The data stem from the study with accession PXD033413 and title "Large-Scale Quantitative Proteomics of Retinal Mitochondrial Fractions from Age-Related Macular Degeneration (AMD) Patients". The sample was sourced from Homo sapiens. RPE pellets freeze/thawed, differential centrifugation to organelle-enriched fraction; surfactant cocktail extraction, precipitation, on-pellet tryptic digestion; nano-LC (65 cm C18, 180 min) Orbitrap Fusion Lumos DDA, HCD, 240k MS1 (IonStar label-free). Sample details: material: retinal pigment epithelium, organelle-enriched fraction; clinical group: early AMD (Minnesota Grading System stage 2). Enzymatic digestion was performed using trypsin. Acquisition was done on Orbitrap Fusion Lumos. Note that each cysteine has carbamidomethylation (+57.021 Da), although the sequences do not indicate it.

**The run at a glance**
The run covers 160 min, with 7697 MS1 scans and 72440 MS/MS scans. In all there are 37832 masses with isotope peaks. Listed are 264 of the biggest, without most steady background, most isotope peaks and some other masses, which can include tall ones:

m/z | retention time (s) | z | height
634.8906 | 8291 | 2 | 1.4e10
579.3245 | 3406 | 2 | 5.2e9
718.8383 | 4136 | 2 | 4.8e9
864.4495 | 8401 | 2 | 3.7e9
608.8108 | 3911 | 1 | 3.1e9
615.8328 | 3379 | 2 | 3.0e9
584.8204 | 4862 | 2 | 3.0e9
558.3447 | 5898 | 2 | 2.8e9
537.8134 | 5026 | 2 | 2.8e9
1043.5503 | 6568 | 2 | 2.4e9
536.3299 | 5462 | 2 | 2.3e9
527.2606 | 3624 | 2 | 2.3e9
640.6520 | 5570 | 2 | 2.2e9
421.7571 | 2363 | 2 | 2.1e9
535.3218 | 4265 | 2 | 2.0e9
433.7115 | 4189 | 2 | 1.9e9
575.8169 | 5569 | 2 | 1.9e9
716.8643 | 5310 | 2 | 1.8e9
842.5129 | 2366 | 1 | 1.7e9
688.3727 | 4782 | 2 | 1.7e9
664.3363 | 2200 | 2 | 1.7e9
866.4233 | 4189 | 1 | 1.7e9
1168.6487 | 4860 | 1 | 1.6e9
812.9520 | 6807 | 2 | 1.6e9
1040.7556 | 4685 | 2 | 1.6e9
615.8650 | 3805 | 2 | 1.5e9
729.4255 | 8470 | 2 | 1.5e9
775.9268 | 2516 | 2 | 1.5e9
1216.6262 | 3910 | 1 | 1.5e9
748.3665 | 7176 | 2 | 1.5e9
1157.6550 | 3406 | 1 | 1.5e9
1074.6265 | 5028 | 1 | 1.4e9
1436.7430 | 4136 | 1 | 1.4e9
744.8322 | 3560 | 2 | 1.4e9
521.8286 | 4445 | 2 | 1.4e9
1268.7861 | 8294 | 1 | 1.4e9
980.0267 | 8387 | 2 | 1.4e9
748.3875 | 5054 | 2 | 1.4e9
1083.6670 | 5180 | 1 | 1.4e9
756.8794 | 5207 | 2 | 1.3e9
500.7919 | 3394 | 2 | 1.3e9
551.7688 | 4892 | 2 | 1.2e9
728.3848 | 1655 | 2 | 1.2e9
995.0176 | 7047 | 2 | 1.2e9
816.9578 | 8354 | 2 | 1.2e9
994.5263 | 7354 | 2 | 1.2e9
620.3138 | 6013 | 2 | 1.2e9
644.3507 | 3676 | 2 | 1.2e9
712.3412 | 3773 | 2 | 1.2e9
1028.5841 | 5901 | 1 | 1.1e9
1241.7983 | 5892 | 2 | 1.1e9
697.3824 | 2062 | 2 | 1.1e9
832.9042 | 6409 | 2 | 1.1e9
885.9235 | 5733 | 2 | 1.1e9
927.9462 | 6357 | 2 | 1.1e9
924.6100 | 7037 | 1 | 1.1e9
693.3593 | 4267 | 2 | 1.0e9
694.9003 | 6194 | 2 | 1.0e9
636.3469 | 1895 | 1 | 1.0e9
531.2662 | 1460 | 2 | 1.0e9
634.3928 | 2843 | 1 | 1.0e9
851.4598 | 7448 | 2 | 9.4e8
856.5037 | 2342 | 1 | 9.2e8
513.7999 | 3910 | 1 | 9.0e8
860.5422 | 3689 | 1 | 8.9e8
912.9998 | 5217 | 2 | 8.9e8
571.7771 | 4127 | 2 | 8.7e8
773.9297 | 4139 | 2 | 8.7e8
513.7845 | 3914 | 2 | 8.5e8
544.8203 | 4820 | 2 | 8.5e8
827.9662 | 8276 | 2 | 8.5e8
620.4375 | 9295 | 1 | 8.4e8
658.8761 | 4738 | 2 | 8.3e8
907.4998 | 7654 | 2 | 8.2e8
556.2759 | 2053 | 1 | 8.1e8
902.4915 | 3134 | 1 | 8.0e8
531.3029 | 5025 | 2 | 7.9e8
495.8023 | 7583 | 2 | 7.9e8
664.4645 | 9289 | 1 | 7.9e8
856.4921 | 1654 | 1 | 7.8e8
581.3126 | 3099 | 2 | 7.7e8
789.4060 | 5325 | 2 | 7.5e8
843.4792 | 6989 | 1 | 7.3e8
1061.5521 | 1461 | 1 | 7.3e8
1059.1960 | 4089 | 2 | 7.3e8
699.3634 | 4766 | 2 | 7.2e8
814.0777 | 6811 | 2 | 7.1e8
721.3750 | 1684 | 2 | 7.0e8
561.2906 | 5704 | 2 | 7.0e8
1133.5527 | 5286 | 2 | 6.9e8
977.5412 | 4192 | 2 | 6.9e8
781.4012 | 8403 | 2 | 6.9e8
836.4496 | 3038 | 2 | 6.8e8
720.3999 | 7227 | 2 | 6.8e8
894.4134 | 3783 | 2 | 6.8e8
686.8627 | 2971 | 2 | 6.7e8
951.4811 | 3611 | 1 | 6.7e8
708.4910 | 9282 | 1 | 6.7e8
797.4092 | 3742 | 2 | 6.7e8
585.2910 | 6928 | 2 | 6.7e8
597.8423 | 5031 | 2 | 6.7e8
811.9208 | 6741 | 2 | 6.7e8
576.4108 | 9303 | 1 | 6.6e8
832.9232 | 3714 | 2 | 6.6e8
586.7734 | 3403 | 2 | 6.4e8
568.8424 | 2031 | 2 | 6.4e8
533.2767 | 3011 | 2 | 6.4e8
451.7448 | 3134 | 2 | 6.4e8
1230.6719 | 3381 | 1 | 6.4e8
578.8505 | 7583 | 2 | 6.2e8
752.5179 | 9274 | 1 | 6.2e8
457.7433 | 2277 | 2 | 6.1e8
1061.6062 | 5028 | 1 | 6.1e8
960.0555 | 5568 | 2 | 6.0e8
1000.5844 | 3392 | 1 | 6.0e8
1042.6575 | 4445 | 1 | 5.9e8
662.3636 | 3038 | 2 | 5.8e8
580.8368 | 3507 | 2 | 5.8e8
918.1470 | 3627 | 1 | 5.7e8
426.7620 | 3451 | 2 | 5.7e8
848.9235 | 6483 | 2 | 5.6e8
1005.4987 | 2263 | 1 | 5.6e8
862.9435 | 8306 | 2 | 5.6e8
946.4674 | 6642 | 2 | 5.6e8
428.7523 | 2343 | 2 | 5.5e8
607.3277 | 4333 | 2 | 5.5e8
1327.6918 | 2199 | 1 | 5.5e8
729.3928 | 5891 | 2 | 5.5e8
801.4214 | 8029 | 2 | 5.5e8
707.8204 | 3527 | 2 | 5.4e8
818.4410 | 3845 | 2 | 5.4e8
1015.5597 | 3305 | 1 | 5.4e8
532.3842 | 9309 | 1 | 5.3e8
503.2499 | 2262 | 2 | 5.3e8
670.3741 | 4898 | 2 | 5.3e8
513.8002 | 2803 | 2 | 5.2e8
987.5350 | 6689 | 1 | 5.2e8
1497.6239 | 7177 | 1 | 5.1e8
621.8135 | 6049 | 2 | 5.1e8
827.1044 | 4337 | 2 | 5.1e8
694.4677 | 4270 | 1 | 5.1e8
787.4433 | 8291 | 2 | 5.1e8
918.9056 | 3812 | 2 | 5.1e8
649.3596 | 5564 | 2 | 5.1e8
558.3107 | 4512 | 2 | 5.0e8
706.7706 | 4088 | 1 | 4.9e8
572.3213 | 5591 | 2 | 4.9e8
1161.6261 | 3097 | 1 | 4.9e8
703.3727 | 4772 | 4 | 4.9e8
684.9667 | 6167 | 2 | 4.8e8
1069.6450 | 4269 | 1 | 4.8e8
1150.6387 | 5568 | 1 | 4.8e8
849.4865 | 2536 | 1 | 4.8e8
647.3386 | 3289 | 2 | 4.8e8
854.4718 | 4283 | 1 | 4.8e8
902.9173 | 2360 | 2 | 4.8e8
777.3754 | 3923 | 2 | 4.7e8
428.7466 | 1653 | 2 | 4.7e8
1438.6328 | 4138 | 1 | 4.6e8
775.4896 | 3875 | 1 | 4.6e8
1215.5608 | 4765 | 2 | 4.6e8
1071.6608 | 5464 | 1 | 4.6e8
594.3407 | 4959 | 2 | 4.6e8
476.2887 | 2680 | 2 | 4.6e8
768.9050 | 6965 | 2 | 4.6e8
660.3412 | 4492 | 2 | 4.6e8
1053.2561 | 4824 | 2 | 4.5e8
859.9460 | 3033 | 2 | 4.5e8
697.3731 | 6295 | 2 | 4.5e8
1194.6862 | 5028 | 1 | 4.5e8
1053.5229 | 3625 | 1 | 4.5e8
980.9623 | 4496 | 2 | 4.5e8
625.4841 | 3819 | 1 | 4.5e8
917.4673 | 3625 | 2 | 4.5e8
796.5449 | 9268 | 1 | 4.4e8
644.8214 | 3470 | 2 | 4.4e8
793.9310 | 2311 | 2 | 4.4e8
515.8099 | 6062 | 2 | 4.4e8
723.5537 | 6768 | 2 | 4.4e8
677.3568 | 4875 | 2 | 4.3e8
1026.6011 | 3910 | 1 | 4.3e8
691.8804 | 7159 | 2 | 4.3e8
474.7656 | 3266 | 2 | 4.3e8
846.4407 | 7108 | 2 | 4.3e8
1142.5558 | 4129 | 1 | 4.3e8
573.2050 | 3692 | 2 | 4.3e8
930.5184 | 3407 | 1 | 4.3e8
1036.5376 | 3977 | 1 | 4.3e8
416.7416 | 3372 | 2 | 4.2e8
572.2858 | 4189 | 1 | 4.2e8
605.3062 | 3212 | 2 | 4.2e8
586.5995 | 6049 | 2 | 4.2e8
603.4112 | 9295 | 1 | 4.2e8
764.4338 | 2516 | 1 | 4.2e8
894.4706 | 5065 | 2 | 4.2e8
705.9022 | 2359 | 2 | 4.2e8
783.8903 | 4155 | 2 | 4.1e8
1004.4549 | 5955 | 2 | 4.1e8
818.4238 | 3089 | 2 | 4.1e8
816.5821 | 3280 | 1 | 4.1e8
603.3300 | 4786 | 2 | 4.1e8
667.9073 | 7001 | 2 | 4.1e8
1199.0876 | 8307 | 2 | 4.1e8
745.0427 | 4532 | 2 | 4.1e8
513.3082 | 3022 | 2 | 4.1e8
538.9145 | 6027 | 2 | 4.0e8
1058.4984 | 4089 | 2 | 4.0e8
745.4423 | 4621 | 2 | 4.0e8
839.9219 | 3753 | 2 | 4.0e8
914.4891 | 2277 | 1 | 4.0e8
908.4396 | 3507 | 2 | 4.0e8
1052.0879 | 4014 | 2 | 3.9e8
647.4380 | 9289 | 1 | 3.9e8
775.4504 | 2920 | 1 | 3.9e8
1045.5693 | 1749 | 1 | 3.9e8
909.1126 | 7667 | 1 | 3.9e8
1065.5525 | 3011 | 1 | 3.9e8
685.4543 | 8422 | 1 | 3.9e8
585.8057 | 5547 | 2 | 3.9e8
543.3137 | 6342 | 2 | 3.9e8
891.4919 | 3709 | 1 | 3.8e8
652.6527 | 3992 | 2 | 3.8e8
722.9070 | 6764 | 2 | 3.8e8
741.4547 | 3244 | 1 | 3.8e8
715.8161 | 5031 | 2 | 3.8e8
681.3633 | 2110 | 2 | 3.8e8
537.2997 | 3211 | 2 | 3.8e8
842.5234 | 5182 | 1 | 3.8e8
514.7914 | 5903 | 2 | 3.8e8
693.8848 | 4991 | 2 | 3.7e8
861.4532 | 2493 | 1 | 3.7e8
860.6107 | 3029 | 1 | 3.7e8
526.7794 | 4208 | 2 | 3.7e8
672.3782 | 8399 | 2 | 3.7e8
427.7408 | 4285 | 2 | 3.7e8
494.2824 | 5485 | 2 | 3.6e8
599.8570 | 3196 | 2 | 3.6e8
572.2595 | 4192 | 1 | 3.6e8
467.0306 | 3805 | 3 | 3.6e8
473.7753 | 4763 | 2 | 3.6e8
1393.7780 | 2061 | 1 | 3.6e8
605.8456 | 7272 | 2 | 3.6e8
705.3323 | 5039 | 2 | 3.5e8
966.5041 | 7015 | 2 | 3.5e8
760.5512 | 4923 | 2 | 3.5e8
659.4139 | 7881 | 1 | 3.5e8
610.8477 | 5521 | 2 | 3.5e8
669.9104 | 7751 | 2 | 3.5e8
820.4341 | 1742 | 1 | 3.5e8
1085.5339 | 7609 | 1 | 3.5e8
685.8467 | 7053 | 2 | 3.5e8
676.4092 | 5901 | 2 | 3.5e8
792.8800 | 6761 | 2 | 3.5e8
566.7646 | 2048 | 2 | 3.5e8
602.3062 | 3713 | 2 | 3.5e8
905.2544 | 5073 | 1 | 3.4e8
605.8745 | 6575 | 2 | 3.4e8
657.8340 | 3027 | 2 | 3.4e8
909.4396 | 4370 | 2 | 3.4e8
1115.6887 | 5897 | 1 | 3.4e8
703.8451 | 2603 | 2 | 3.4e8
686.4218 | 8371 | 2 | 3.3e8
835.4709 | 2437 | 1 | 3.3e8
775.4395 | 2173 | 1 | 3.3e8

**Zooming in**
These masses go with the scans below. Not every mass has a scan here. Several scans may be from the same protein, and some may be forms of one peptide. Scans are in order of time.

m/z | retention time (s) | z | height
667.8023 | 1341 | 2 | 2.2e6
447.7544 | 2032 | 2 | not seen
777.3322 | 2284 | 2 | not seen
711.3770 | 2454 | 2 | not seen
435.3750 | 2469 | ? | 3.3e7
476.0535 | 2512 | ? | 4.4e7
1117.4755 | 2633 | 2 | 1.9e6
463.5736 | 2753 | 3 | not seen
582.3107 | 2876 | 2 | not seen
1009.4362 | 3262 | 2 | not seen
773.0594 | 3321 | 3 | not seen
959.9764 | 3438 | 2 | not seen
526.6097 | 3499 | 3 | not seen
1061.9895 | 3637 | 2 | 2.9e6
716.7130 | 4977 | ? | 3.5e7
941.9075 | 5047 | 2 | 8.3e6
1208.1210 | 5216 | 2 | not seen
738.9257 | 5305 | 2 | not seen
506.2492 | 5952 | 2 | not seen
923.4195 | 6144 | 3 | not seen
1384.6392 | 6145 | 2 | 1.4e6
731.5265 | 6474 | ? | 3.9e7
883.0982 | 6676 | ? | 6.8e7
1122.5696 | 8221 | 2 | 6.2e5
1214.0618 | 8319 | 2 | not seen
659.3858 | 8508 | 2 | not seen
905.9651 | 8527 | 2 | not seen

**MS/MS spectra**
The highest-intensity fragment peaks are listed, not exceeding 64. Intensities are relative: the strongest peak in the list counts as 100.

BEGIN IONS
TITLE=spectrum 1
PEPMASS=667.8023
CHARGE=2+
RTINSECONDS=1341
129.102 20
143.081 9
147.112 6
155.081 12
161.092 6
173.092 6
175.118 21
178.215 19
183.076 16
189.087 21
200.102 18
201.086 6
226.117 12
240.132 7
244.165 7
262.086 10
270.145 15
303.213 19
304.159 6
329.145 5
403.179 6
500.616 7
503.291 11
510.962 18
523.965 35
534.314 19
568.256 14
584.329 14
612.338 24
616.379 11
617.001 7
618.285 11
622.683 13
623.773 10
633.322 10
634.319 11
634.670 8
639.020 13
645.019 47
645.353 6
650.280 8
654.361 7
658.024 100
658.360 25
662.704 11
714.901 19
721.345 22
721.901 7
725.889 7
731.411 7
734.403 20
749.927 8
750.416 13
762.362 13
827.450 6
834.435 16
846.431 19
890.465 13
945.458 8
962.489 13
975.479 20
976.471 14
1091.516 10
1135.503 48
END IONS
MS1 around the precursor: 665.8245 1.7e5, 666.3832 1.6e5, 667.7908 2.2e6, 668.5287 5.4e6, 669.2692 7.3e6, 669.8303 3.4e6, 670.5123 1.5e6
Peak annotations: [(175.118, "y1"), (183.076, "b2-NH3"), (200.102, "b2"), (303.213, "y2"), (503.291, "y4"), (568.256, "y9^2"), (616.379, "y5"), (623.773, "y10-NH3^2"), (731.411, "y6"), (846.431, "y7"), (975.479, "y8"), (1135.503, "y9")]
Ranking:
1. AQCEDDLAEKR - very high, 99%
Source protein: Aspartyl/asparaginyl beta-hydroxylase (ASPH, Q12797)
Apparently also in the isolation window: ATAEQISSQTGNK/2 at m/z 667.83, with y1 147.112, b2 173.092, y6 634.319, y7 721.345, y8 834.435, y9 962.489

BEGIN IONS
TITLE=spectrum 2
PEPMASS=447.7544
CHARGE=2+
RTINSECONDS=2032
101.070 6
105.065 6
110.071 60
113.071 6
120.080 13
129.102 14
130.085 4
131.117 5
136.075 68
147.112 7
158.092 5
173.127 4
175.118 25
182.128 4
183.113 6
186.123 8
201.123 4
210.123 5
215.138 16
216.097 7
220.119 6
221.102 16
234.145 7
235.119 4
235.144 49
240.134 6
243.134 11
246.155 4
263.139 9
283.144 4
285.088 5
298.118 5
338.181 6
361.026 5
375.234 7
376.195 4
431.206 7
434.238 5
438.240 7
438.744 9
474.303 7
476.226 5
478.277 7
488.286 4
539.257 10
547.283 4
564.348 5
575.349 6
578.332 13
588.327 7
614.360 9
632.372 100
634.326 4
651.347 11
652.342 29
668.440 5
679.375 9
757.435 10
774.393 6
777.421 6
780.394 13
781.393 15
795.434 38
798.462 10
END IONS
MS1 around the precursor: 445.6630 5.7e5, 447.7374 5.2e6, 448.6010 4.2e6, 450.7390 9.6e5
Peak annotations: [(136.075, "imm. Y"), (158.092, "y1-NH3"), (173.127, "internal TV-CO"), (175.118, "y1"), (183.113, "internal TV-H2O"), (201.123, "internal TV"), (235.144, "a2"), (263.139, "b2"), (375.234, "y3"), (474.303, "y4"), (575.349, "y5"), (614.360, "y6-H2O"), (632.372, "y6"), (777.421, "y7-H2O"), (795.434, "y7")]
Ranking:
1. VYGTVLSR - very high, 99%
Source protein: Alpha-aminoadipic semialdehyde synthase, mitochondrial (AASS, Q9UDR5)

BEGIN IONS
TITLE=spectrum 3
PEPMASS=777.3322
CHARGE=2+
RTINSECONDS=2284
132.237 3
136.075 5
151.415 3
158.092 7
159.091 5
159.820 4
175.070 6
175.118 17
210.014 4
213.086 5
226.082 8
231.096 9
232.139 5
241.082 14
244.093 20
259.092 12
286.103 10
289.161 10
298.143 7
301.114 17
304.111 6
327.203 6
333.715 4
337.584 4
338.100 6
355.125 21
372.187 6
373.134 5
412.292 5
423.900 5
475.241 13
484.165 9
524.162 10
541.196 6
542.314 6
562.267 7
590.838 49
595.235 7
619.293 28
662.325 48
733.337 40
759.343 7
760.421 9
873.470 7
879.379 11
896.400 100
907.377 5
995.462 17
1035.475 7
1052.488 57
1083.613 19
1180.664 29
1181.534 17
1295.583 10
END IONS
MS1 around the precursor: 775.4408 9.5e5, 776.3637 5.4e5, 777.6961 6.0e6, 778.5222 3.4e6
Peak annotations: [(136.075, "imm. Y"), (158.092, "y1-NH3"), (159.091, "imm. W"), (175.118, "y1"), (226.082, "internal EN-H2O"), (231.096, "a2"), (232.139, "y2"), (241.082, "b2-H2O"), (244.093, "internal EN"), (259.092, "b2"), (289.161, "y3"), (301.114, "internal NEG"), (355.125, "b3-H2O"), (373.134, "b3"), (475.241, "y4"), (484.165, "b4-H2O"), (562.267, "y5"), (619.293, "y6"), (733.337, "y7"), (879.379, "y8-NH3"), (896.400, "y8"), (995.462, "y9"), (1035.475, "y10-NH3"), (1052.488, "y10"), (1181.534, "y11"), (1295.583, "y12")]
Ranking:
1. EENEGVYNGSWGGR - very high, 99%
Source protein: Alpha-aminoadipic semialdehyde dehydrogenase (ALDH7A1, P49419)

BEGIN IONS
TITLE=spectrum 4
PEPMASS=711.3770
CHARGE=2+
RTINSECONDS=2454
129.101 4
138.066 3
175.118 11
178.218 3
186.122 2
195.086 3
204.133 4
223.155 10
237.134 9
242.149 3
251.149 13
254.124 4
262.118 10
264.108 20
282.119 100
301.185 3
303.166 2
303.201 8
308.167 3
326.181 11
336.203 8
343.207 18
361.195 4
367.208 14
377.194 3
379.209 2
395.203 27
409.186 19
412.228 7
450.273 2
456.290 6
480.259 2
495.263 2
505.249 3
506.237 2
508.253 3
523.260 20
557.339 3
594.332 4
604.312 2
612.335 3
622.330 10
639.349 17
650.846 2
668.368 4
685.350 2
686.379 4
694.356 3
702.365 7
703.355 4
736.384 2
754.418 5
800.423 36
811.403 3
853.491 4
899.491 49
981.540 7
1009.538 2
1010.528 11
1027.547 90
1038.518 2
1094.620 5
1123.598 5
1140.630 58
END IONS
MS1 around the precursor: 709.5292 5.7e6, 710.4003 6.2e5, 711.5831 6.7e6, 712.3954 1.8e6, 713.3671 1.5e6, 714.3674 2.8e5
Peak annotations: [(175.118, "y1"), (195.086, "internal GH"), (223.155, "internal HL-CO"), (242.149, "internal LQ"), (251.149, "internal HL"), (254.124, "a3"), (264.108, "b3-H2O"), (282.119, "b3"), (326.181, "y3-NH3"), (343.207, "y3"), (367.208, "a4"), (377.194, "b4-H2O"), (379.209, "internal HLQ"), (395.203, "b4"), (456.290, "y4"), (495.263, "a5"), (505.249, "b5-H2O"), (506.237, "b5-NH3"), (523.260, "b5"), (557.339, "y5"), (594.332, "a6"), (604.312, "b6-H2O"), (622.330, "b6"), (639.349, "y11^2"), (668.368, "y6-H2O"), (686.379, "y6"), (702.365, "prec-H2O^2"), (800.423, "y7"), (899.491, "y8"), (1009.538, "y9-H2O"), (1010.528, "y9-NH3"), (1027.547, "y9"), (1123.598, "y10-NH3"), (1140.630, "y10")]
Ranking:
1. SGHLQVNT[Formyl]TLPAR - high, 85%
Source protein: RPE-retinal G protein-coupled receptor (RGR, P47804)

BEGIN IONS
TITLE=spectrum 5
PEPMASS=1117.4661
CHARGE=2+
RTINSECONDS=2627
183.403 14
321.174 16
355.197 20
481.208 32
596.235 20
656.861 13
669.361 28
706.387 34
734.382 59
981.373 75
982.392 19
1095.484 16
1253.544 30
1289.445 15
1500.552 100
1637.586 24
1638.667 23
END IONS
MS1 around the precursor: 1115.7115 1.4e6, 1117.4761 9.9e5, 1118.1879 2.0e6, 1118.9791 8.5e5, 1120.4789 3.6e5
Peak annotations: [(321.174, "y3"), (355.197, "b4"), (481.208, "y4"), (596.235, "y5"), (706.387, "a7"), (734.382, "b7"), (981.373, "y8"), (1253.544, "b11"), (1500.552, "y12"), (1637.586, "y13")]
Ranking:
1. TGPVLEHPDCFPCQDCSSK - high, 90%
Source protein: Hepatocyte growth factor receptor (MET, P08581)

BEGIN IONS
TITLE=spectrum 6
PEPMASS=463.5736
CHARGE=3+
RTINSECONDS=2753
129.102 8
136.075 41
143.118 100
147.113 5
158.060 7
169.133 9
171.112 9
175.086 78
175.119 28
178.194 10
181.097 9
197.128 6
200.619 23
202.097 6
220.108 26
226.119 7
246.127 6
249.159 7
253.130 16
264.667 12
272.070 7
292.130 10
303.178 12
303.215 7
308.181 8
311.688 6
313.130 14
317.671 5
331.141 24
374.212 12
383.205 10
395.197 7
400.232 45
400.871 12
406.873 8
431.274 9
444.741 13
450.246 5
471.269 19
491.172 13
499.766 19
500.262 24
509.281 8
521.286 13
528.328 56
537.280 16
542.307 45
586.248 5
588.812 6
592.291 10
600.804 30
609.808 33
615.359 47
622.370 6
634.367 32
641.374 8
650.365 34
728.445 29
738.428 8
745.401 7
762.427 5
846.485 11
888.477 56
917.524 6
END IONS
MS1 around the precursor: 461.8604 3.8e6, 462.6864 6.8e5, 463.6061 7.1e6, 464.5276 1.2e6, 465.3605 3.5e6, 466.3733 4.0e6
Peak annotations: [(143.118, "a2"), (171.112, "b2"), (175.119, "y1"), (226.119, "internal PQ"), (264.667, "y4^2"), (303.215, "y2"), (308.181, "y5^2"), (331.141, "internal W[Oxidation]Q"), (406.873, "y9^3"), (431.274, "y3"), (444.741, "y7^2"), (491.172, "internal W[Oxidation]QC"), (499.766, "y8-H2O^2"), (500.262, "y8-NH3^2"), (528.328, "y4"), (600.804, "y9-H2O^2"), (609.808, "y9^2"), (615.359, "y5"), (728.445, "y6"), (888.477, "y7")]
Ranking:
1. GIW[Oxidation]QCLSPQKR - moderate, 75%
Source protein: RPE-retinal G protein-coupled receptor (RGR, P47804), if the peptide is right

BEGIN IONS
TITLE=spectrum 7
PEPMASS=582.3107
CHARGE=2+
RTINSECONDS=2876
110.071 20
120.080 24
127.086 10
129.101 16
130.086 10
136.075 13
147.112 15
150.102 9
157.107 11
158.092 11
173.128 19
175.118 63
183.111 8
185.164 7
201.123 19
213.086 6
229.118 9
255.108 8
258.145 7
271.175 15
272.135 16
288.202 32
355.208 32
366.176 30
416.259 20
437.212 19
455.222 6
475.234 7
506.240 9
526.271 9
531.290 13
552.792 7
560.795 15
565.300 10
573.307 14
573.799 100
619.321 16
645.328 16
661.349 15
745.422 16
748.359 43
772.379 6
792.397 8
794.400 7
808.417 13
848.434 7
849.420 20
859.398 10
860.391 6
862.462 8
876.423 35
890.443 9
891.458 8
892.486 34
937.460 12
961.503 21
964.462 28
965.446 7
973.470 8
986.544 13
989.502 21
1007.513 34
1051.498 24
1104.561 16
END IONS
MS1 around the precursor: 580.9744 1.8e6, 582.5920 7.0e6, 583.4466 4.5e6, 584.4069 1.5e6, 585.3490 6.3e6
Peak annotations: [(120.080, "imm. F"), (157.107, "y1-H2O"), (158.092, "y1-NH3"), (175.118, "y1"), (255.108, "b2-NH3"), (271.175, "y2-NH3"), (272.135, "b2"), (288.202, "y2"), (366.176, "b6-NH3^2"), (416.259, "y3"), (506.240, "b4"), (573.307, "prec-H2O^2"), (573.799, "prec-NH3^2"), (619.321, "b5"), (745.422, "y6"), (748.359, "b6"), (859.398, "b7-NH3"), (876.423, "b7"), (892.486, "y7"), (961.503, "a8"), (989.502, "b8"), (1007.513, "y8")]
Ranking:
1. RDFSLEQLR - very high, 99%
Source protein: Membrane-associated progesterone receptor component 2 (PGRMC2, O15173)
Apparently also in the isolation window: LSDGFNGADLR/2 at m/z 582.78, with b2 201.123, y5 531.290, y6 645.328, y7 792.397, y8 849.420

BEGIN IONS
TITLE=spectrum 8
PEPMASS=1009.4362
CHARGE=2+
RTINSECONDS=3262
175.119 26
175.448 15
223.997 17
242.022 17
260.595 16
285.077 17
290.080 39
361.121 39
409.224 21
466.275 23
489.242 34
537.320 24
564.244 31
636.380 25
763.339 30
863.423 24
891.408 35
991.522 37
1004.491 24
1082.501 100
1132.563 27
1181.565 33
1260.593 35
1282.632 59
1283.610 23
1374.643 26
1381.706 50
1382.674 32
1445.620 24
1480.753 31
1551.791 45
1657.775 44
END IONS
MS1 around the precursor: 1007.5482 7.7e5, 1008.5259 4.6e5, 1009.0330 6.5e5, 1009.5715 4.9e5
Peak annotations: [(175.119, "y1"), (290.080, "b2"), (361.121, "b3"), (564.244, "y4"), (763.339, "y6"), (891.408, "y7"), (1004.491, "y8"), (1132.563, "y9"), (1260.593, "y10"), (1374.643, "y11"), (1657.775, "y14")]
Ranking:
1. CEAPDANQQLQQAMEER - very high, 99%
Source protein: Golgin subfamily A member 2 (GOLGA2, Q08379)

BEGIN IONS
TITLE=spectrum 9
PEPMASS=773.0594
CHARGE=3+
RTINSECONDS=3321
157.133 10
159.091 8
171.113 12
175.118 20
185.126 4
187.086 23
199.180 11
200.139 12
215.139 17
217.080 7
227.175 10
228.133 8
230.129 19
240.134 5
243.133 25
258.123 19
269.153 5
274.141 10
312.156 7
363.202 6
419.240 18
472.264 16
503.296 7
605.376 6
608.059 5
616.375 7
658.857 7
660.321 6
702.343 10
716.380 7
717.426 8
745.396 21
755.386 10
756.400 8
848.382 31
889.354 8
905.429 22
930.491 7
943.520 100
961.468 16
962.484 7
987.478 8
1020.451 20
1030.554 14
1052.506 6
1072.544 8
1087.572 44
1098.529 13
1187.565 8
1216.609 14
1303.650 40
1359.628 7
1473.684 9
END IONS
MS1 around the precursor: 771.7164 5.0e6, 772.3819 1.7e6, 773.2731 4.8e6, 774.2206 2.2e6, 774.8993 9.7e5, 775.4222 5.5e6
Peak annotations: [(175.118, "y1"), (199.180, "a2"), (227.175, "b2"), (605.376, "b6"), (660.321, "y5"), (848.382, "y7"), (961.468, "y8"), (1098.529, "y9"), (1473.684, "y12")]
Ranking:
1. LLALGHHTPFMHIGMAHNYR as its M+1 isotope - high, 90%
Source protein: Alpha-aminoadipic semialdehyde synthase, mitochondrial (AASS, Q9UDR5)

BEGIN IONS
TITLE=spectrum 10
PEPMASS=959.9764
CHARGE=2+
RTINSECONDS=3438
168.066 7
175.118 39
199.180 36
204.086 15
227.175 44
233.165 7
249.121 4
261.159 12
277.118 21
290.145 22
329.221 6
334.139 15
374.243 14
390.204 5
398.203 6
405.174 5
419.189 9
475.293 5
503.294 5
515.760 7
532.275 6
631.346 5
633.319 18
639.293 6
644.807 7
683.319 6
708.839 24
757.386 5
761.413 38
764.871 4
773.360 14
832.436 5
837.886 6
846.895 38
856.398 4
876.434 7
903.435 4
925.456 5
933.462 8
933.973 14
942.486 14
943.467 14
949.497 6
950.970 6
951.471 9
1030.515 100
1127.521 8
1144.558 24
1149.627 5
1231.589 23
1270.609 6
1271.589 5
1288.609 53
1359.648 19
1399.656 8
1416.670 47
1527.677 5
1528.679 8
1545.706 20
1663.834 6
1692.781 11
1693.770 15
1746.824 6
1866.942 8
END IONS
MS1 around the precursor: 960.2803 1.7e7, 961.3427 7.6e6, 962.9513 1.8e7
Peak annotations: [(175.118, "y1"), (199.180, "a2"), (227.175, "b2"), (233.165, "internal LF-CO"), (249.121, "internal FE-CO"), (261.159, "internal LF"), (277.118, "internal FE"), (290.145, "y2"), (334.139, "internal FEG"), (374.243, "b3"), (390.204, "internal LFE"), (398.203, "internal PGDK"), (405.174, "internal FEGA"), (419.189, "y3"), (515.760, "y9^2"), (532.275, "y4"), (631.346, "b6"), (633.319, "y5"), (644.807, "y12^2"), (708.839, "y14^2"), (757.386, "b8-H2O"), (761.413, "y6"), (773.360, "y15^2"), (837.886, "y16-H2O^2"), (846.895, "y16^2"), (876.434, "y7"), (903.435, "y17^2"), (933.462, "y8"), (950.970, "prec-H2O^2"), (951.471, "prec-NH3^2"), (1030.515, "y9"), (1127.521, "y10-NH3"), (1144.558, "y10"), (1231.589, "y11"), (1270.609, "y12-H2O"), (1271.589, "y12-NH3"), (1288.609, "y12"), (1359.648, "y13"), (1416.670, "y14"), (1528.679, "y15-NH3"), (1545.706, "y15"), (1692.781, "y16"), (1693.770, "y16 iso1")]
Ranking:
1. LLFEGAGSNPGDKTLEDR - very high, 99%
Source protein: V-type proton ATPase subunit d 1 (ATP6V0D1, P61421)

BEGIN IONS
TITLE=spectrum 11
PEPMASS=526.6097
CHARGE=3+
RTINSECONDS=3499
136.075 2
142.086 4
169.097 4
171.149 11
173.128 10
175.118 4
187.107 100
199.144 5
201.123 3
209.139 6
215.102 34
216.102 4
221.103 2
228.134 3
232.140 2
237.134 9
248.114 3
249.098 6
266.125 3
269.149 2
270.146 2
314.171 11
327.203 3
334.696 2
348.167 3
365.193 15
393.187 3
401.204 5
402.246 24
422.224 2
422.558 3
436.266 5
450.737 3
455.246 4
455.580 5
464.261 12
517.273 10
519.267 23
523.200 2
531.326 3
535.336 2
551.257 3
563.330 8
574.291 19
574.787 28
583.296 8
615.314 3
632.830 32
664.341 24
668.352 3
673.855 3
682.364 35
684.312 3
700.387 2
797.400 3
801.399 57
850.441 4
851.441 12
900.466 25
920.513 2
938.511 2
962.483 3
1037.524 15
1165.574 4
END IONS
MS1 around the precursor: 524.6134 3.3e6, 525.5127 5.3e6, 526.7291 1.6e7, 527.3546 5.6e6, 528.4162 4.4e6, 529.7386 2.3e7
Peak annotations: [(171.149, "internal VV-CO"), (175.118, "y1"), (187.107, "a2"), (199.144, "internal VV"), (209.139, "internal HV-CO"), (215.102, "b2"), (228.134, "internal VQ"), (232.140, "y2"), (237.134, "internal HV"), (266.125, "internal QH"), (314.171, "b3"), (327.203, "internal VVQ"), (365.193, "internal VQH"), (401.204, "y7^2"), (402.246, "y4"), (422.224, "y11^3"), (422.558, "y11^3 iso1"), (450.737, "y8^2"), (455.246, "y12^3"), (455.580, "y12^3 iso1"), (464.261, "internal VVQH"), (517.273, "y5"), (519.267, "y9^2"), (574.291, "y10-H2O^2"), (574.787, "y10-NH3^2"), (583.296, "y10^2"), (632.830, "y11^2"), (664.341, "y6"), (682.364, "y12^2"), (801.399, "y7"), (900.466, "y8"), (1037.524, "y9"), (1165.574, "y10")]
Ranking:
1. DVVVQHVHFDGLGR - very high, 99%
Source protein: Sorting and assembly machinery component 50 homolog (SAMM50, Q9Y512)

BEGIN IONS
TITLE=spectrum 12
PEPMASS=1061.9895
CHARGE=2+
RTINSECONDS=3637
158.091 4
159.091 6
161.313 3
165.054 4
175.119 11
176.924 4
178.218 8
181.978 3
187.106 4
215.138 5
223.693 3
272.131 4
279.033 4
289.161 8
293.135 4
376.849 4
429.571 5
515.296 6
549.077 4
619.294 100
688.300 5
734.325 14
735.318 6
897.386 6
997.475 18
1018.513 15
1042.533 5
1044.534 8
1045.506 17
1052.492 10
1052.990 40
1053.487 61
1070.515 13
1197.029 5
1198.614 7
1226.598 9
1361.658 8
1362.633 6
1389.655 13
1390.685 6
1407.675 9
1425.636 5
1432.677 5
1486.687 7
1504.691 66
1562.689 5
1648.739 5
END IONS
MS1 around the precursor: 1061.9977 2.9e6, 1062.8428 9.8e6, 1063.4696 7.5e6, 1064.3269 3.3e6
Against scan 3, this peptide measures about 569.31 Da heavier. Recurring here: that scan's y1, y3 and y6.
Peak annotations: [(158.091, "y1-NH3"), (159.091, "imm. W"), (175.119, "y1"), (215.138, "a2"), (272.131, "y3-NH3"), (289.161, "y3"), (619.294, "y6"), (734.325, "y7"), (897.386, "y8"), (997.475, "y18^2"), (1052.492, "b9-H2O"), (1052.990, "prec-H2O^2"), (1053.487, "y10"), (1070.515, "b9"), (1226.598, "b11"), (1389.655, "b12"), (1486.687, "b13-H2O"), (1504.691, "b13"), (1648.739, "b15")]
Ranking:
1. ELGLREENEGVYN[Deamidated]GSWGGR - high, 90%
Source protein: Alpha-aminoadipic semialdehyde dehydrogenase (ALDH7A1, P49419)

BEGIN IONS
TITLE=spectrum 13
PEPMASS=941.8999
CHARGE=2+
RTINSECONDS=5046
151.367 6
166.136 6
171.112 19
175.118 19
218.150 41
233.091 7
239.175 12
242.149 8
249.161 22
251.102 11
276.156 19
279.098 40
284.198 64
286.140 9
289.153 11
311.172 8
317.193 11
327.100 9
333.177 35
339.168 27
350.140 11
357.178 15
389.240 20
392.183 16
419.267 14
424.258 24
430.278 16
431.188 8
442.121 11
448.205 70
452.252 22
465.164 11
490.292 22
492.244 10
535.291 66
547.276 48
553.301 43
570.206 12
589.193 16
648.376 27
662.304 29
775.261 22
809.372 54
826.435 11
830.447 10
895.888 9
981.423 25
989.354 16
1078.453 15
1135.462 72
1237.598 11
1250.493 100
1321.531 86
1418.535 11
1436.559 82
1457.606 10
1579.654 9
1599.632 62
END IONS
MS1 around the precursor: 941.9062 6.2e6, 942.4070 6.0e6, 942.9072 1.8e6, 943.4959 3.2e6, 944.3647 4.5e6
Peak annotations: [(171.112, "b2"), (218.150, "y2"), (251.102, "internal YD-CO"), (279.098, "internal YD"), (284.198, "b3"), (333.177, "y3"), (350.140, "internal YDA"), (392.183, "internal IYD"), (431.188, "y4-NH3"), (448.205, "y4"), (465.164, "internal YDAD"), (547.276, "y5"), (662.304, "y6"), (809.372, "y7"), (981.423, "y9"), (1078.453, "y10"), (1135.462, "y11"), (1250.493, "y12"), (1321.531, "y13"), (1418.535, "y14-H2O"), (1436.559, "y14"), (1599.632, "y15")]
Ranking:
1. LGIYDADGD[Dehydrated]GDFDVDDAK - high, 90%
Source protein: Aspartyl/asparaginyl beta-hydroxylase (ASPH, Q12797)

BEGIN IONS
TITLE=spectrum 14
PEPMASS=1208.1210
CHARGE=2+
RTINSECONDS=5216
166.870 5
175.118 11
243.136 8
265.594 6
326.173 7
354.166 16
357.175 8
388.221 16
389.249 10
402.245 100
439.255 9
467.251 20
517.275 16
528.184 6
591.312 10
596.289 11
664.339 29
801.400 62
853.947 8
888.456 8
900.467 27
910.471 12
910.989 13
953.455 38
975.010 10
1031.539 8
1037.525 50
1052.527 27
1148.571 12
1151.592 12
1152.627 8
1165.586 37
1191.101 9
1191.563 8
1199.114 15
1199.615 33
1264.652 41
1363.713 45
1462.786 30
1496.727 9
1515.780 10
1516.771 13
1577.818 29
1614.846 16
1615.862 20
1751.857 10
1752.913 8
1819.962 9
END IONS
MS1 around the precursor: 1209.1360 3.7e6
Against scan 11, the neutral mass is about 837.42 Da heavier. Shared peaks include that scan's y1, y4, y5, y6, y7, y8, y9 and y10. Moved by the same mass: that scan's b2 to 1052.527 (b9 here), b3 to 1151.592 (b10 here).
Peak annotations: [(175.118, "y1"), (243.136, "internal EI"), (326.173, "a3"), (354.166, "b3"), (357.175, "internal LEN"), (402.245, "y4"), (439.255, "a4"), (467.251, "b4"), (517.275, "y5"), (596.289, "b5"), (664.339, "y6"), (801.400, "y7"), (900.467, "y8"), (953.455, "b8"), (975.010, "y17^2"), (1031.539, "y18^2"), (1037.525, "y9"), (1052.527, "b9"), (1151.592, "b10"), (1165.586, "y10"), (1199.114, "prec-H2O^2"), (1199.615, "prec-NH3^2"), (1264.652, "y11"), (1363.713, "y12"), (1462.786, "y13"), (1515.780, "b13"), (1516.771, "b13 iso1"), (1577.818, "y14"), (1614.846, "b14"), (1615.862, "b14 iso1"), (1819.962, "y16")]
Ranking:
1. [Gln->pyro-Glu]-QEILENKDVVVQHVHFDGLGR - very high, 99%
Source protein: Sorting and assembly machinery component 50 homolog (SAMM50, Q9Y512)

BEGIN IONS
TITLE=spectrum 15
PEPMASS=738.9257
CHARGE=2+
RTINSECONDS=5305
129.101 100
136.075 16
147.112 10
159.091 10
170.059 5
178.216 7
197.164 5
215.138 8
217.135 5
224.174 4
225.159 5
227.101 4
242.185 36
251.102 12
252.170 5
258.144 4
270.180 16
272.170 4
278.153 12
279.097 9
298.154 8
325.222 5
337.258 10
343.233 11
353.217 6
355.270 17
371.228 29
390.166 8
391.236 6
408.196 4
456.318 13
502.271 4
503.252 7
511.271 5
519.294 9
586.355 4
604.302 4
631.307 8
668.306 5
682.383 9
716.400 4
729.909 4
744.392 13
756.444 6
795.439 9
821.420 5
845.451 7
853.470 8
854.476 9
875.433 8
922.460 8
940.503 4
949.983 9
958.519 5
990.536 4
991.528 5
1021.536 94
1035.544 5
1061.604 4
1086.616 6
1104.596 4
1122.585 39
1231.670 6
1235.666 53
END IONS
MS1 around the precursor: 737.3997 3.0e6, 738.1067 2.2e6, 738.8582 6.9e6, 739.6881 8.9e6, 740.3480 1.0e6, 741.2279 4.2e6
Peak annotations: [(129.101, "y1-H2O"), (136.075, "imm. Y"), (147.112, "y1"), (215.138, "internal LT"), (224.174, "b2-H2O"), (225.159, "b2-NH3"), (227.101, "internal PE"), (242.185, "b2"), (278.153, "y2"), (325.222, "internal KLT-H2O"), (337.258, "b3-H2O"), (343.233, "internal KLT"), (355.270, "b3"), (390.166, "internal PEY"), (391.236, "y3"), (456.318, "b4"), (502.271, "y4-NH3"), (503.252, "internal PEYL"), (511.271, "y8^2"), (519.294, "y4"), (631.307, "internal PEYLQ"), (682.383, "y11^2"), (744.392, "internal PEYLQL"), (795.439, "y6"), (1021.536, "y8"), (1086.616, "b9"), (1122.585, "y9"), (1235.666, "y10")]
Ranking:
1. LKLTPEYLQLMK - very high, 99%
Source protein: Erlin-2 (ERLIN2, O94905)

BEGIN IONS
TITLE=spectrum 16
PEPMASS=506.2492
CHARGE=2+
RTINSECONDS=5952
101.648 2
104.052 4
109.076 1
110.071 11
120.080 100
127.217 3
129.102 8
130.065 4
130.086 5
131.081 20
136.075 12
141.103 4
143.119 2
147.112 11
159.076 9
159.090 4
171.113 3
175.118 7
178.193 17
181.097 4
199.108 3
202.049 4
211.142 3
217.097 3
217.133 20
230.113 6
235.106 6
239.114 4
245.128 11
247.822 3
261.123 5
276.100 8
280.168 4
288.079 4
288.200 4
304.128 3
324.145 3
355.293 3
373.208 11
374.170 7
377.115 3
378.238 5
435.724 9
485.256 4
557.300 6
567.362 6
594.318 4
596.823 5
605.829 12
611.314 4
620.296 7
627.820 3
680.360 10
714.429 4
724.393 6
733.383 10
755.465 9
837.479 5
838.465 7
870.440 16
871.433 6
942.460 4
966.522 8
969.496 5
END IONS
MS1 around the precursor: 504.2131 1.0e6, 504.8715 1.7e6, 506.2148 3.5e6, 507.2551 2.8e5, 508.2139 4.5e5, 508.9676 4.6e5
Peak annotations: none
Ranking: no confident match

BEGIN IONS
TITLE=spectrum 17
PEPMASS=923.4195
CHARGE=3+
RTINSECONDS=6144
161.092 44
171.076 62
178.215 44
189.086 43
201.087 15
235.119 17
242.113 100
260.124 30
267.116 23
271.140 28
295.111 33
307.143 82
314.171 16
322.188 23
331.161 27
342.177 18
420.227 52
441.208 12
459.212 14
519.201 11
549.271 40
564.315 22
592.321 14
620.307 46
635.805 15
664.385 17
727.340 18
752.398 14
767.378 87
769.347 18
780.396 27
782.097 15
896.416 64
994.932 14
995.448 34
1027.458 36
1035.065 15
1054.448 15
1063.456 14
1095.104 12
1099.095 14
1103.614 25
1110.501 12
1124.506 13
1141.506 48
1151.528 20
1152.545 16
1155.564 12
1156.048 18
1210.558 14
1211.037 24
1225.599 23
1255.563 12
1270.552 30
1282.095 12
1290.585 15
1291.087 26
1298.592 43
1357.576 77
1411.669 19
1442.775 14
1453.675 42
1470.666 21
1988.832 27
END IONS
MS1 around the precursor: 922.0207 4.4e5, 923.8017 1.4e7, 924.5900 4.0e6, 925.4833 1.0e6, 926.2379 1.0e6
Peak annotations: [(161.092, "a2"), (171.076, "b2-H2O"), (189.086, "b2"), (201.087, "internal AE"), (235.119, "internal HP"), (242.113, "b3-H2O"), (260.124, "b3"), (271.140, "internal AAQ"), (307.143, "y2"), (314.171, "internal AEL"), (322.188, "internal AIH"), (331.161, "b4"), (342.177, "internal AAQA"), (420.227, "y3"), (441.208, "b5-H2O"), (459.212, "b5"), (519.201, "internal PGCGF"), (549.271, "y4"), (620.307, "y5"), (767.378, "y6"), (780.396, "b8"), (896.416, "y7"), (994.932, "y17^2"), (1027.458, "y8"), (1054.448, "y18-H2O^2"), (1063.456, "y18^2"), (1110.501, "b21^2"), (1141.506, "y9"), (1151.528, "b12"), (1210.558, "y21-H2O^2"), (1211.037, "y21-NH3^2"), (1270.552, "y10"), (1290.585, "y23^2"), (1291.087, "y23^2 iso1"), (1298.592, "b13"), (1357.576, "y11"), (1411.669, "b14"), (1470.666, "y12"), (1988.832, "y17")]
Ranking:
1. TSAAQAIHPGCGFLSENMEFAELCK - very high, 99%
Source protein: Methylcrotonoyl-CoA carboxylase subunit alpha, mitochondrial (MCCC1, Q96RQ3)

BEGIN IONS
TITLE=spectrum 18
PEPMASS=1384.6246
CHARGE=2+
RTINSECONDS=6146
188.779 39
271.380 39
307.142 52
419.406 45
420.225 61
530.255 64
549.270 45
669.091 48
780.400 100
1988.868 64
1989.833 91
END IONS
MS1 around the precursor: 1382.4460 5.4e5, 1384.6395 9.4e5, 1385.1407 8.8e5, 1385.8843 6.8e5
The same neutral mass as scan 17, in a different charge state and at about the same time. Recurring here: scan 17's b8, y2, y3, y4 and y17.
Peak annotations: [(307.142, "y2"), (420.225, "y3"), (530.255, "b6"), (549.270, "y4"), (780.400, "b8"), (1988.868, "y17")]
Ranking:
1. TSAAQAIHPGCGFLSENMEFAELCK - low, 60%
Source protein: Methylcrotonoyl-CoA carboxylase subunit alpha, mitochondrial (MCCC1, Q96RQ3), if the peptide is right

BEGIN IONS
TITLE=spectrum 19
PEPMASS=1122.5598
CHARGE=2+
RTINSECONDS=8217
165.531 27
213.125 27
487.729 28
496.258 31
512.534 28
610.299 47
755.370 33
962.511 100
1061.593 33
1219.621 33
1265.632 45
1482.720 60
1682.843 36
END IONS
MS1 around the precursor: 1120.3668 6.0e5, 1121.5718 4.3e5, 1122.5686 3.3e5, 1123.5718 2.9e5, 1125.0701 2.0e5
Peak annotations: [(496.258, "y3"), (610.299, "y5"), (962.511, "y9"), (1061.593, "y10"), (1482.720, "y14"), (1682.843, "y16")]
Ranking:
1. TLTM[Oxidation]VSLGCGFVGPVVGGWYK - high, 90%
Source protein: Mitochondrial inner membrane protein Mpv17 (MPV17, P39210)

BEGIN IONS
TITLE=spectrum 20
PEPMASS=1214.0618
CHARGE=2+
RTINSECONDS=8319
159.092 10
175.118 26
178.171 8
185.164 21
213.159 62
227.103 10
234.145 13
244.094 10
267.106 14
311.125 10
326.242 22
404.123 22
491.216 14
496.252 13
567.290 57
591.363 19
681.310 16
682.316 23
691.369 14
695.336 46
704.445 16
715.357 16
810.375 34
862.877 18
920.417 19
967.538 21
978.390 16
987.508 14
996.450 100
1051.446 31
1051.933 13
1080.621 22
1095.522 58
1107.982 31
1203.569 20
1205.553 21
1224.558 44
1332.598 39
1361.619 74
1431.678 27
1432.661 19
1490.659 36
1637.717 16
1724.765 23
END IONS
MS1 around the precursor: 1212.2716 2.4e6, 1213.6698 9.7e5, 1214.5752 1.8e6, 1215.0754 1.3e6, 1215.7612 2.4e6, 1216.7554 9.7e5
Peak annotations: [(159.092, "imm. W"), (175.118, "y1"), (185.164, "a2"), (213.159, "b2"), (244.094, "internal QD"), (267.106, "internal EH"), (326.242, "b3"), (491.216, "internal IFDD"), (496.252, "y4"), (567.290, "y5"), (681.310, "y11^2"), (682.316, "y6"), (810.375, "y7"), (862.877, "y14^2"), (920.417, "y15^2"), (996.450, "y8"), (1051.446, "y17^2"), (1095.522, "y9"), (1107.982, "y18^2"), (1203.569, "b10"), (1205.553, "prec-NH3^2"), (1224.558, "y10"), (1332.598, "b11"), (1361.619, "y11"), (1431.678, "b12"), (1490.659, "y12"), (1637.717, "y13"), (1724.765, "y14")]
Ranking:
1. VLIFDDSFEHEVWQDASSFR - very high, 99%
Source protein: Aspartyl/asparaginyl beta-hydroxylase (ASPH, Q12797)

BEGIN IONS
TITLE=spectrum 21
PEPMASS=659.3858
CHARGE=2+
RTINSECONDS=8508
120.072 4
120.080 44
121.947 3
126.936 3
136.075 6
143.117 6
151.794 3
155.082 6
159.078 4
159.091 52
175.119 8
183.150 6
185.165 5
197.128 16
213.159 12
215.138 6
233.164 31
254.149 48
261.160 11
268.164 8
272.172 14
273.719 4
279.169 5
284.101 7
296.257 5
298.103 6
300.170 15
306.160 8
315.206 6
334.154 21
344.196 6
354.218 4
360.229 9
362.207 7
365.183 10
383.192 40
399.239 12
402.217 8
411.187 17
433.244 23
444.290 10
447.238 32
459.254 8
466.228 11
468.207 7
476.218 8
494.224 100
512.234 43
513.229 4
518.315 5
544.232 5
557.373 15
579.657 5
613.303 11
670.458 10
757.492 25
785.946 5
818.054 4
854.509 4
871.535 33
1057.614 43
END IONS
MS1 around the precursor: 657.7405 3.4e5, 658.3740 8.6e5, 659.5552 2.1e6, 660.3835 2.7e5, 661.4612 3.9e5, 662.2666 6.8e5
Peak annotations: [(120.080, "imm. F"), (159.091, "imm. W"), (175.119, "y1"), (233.164, "a2"), (261.160, "b2"), (444.290, "y4"), (447.238, "b3"), (557.373, "y5"), (670.458, "y6"), (757.492, "y7"), (854.509, "y8-NH3"), (871.535, "y8"), (1057.614, "y9")]
Ranking:
1. FLWNSLLAVVR - very high, 99%
Source protein: Phospholipid-transporting ATPase ABCA7 (ABCA7, Q8IZY2)

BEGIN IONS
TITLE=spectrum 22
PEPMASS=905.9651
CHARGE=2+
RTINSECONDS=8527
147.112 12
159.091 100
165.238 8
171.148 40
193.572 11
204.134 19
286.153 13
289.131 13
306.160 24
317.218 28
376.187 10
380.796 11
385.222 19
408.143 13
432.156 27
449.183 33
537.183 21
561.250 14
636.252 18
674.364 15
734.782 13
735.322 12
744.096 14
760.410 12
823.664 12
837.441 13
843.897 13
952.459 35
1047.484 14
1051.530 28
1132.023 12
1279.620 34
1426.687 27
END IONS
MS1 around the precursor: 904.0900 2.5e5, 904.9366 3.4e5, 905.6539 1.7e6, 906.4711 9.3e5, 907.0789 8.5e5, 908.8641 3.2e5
Peak annotations: [(147.112, "y1"), (159.091, "imm. W"), (171.148, "a2"), (204.134, "y2"), (286.153, "internal VW"), (317.218, "y3"), (376.187, "internal FDL"), (385.222, "b3"), (449.183, "internal WFD"), (537.183, "internal DYEE"), (674.364, "y6"), (760.410, "b6"), (837.441, "y7"), (952.459, "y8"), (1051.530, "y9"), (1279.620, "y11"), (1426.687, "y12")]
Ranking:
1. VVWFDLVDYEEVLGK - very high, 98%
Source protein: Aspartyl/asparaginyl beta-hydroxylase (ASPH, Q12797)

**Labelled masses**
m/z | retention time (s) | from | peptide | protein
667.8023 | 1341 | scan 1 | AQCEDDLAEKR | ASPH
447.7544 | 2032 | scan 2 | VYGTVLSR | AASS
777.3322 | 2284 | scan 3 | EENEGVYNGSWGGR | ALDH7A1
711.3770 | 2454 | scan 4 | SGHLQVNT[Formyl]TLPAR | RGR
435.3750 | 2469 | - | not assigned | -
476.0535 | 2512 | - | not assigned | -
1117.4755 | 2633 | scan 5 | TGPVLEHPDCFPCQDCSSK | MET
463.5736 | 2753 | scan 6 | GIW[Oxidation]QCLSPQKR (uncertain) | RGR, if the peptide is right
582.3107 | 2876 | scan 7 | RDFSLEQLR | PGRMC2
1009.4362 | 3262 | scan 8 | CEAPDANQQLQQAMEER | GOLGA2
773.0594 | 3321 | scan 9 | LLALGHHTPFMHIGMAHNYR as its M+1 isotope | AASS
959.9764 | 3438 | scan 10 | LLFEGAGSNPGDKTLEDR | ATP6V0D1
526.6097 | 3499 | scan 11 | DVVVQHVHFDGLGR | SAMM50
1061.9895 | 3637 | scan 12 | ELGLREENEGVYN[Deamidated]GSWGGR | ALDH7A1
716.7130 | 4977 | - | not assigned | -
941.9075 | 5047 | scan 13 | LGIYDADGD[Dehydrated]GDFDVDDAK | ASPH
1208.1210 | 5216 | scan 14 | [Gln->pyro-Glu]-QEILENKDVVVQHVHFDGLGR | SAMM50
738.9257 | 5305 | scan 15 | LKLTPEYLQLMK | ERLIN2
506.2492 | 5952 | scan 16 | not assigned | -
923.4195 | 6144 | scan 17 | TSAAQAIHPGCGFLSENMEFAELCK | MCCC1
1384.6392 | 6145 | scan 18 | TSAAQAIHPGCGFLSENMEFAELCK (uncertain) | MCCC1, if the peptide is right
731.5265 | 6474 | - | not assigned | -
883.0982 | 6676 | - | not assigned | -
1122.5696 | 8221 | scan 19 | TLTM[Oxidation]VSLGCGFVGPVVGGWYK | MPV17
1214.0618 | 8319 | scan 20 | VLIFDDSFEHEVWQDASSFR | ASPH
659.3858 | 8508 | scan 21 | FLWNSLLAVVR | ABCA7
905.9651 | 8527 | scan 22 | VVWFDLVDYEEVLGK | ASPH

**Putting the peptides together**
- Scans 1, 13, 20 and 22: 4 peptides of Aspartyl/asparaginyl beta-hydroxylase (ASPH, Q12797). These scans cover residues 72-104, 382-392 and 716-735 of its 758 residues.
- Scans 2 and 9: 2 peptides of Alpha-aminoadipic semialdehyde synthase, mitochondrial (AASS, Q9UDR5). These scans cover residues 170-189 and 260-267 of its 926 residues.
- Scans 3 and 12: 2 peptides of Alpha-aminoadipic semialdehyde dehydrogenase (ALDH7A1, P49419). These scans cover residues 44-62 of its 539 residues.
- Scans 11 and 14: 2 peptides of Sorting and assembly machinery component 50 homolog (SAMM50, Q9Y512). These scans cover residues 37-57 of its 469 residues.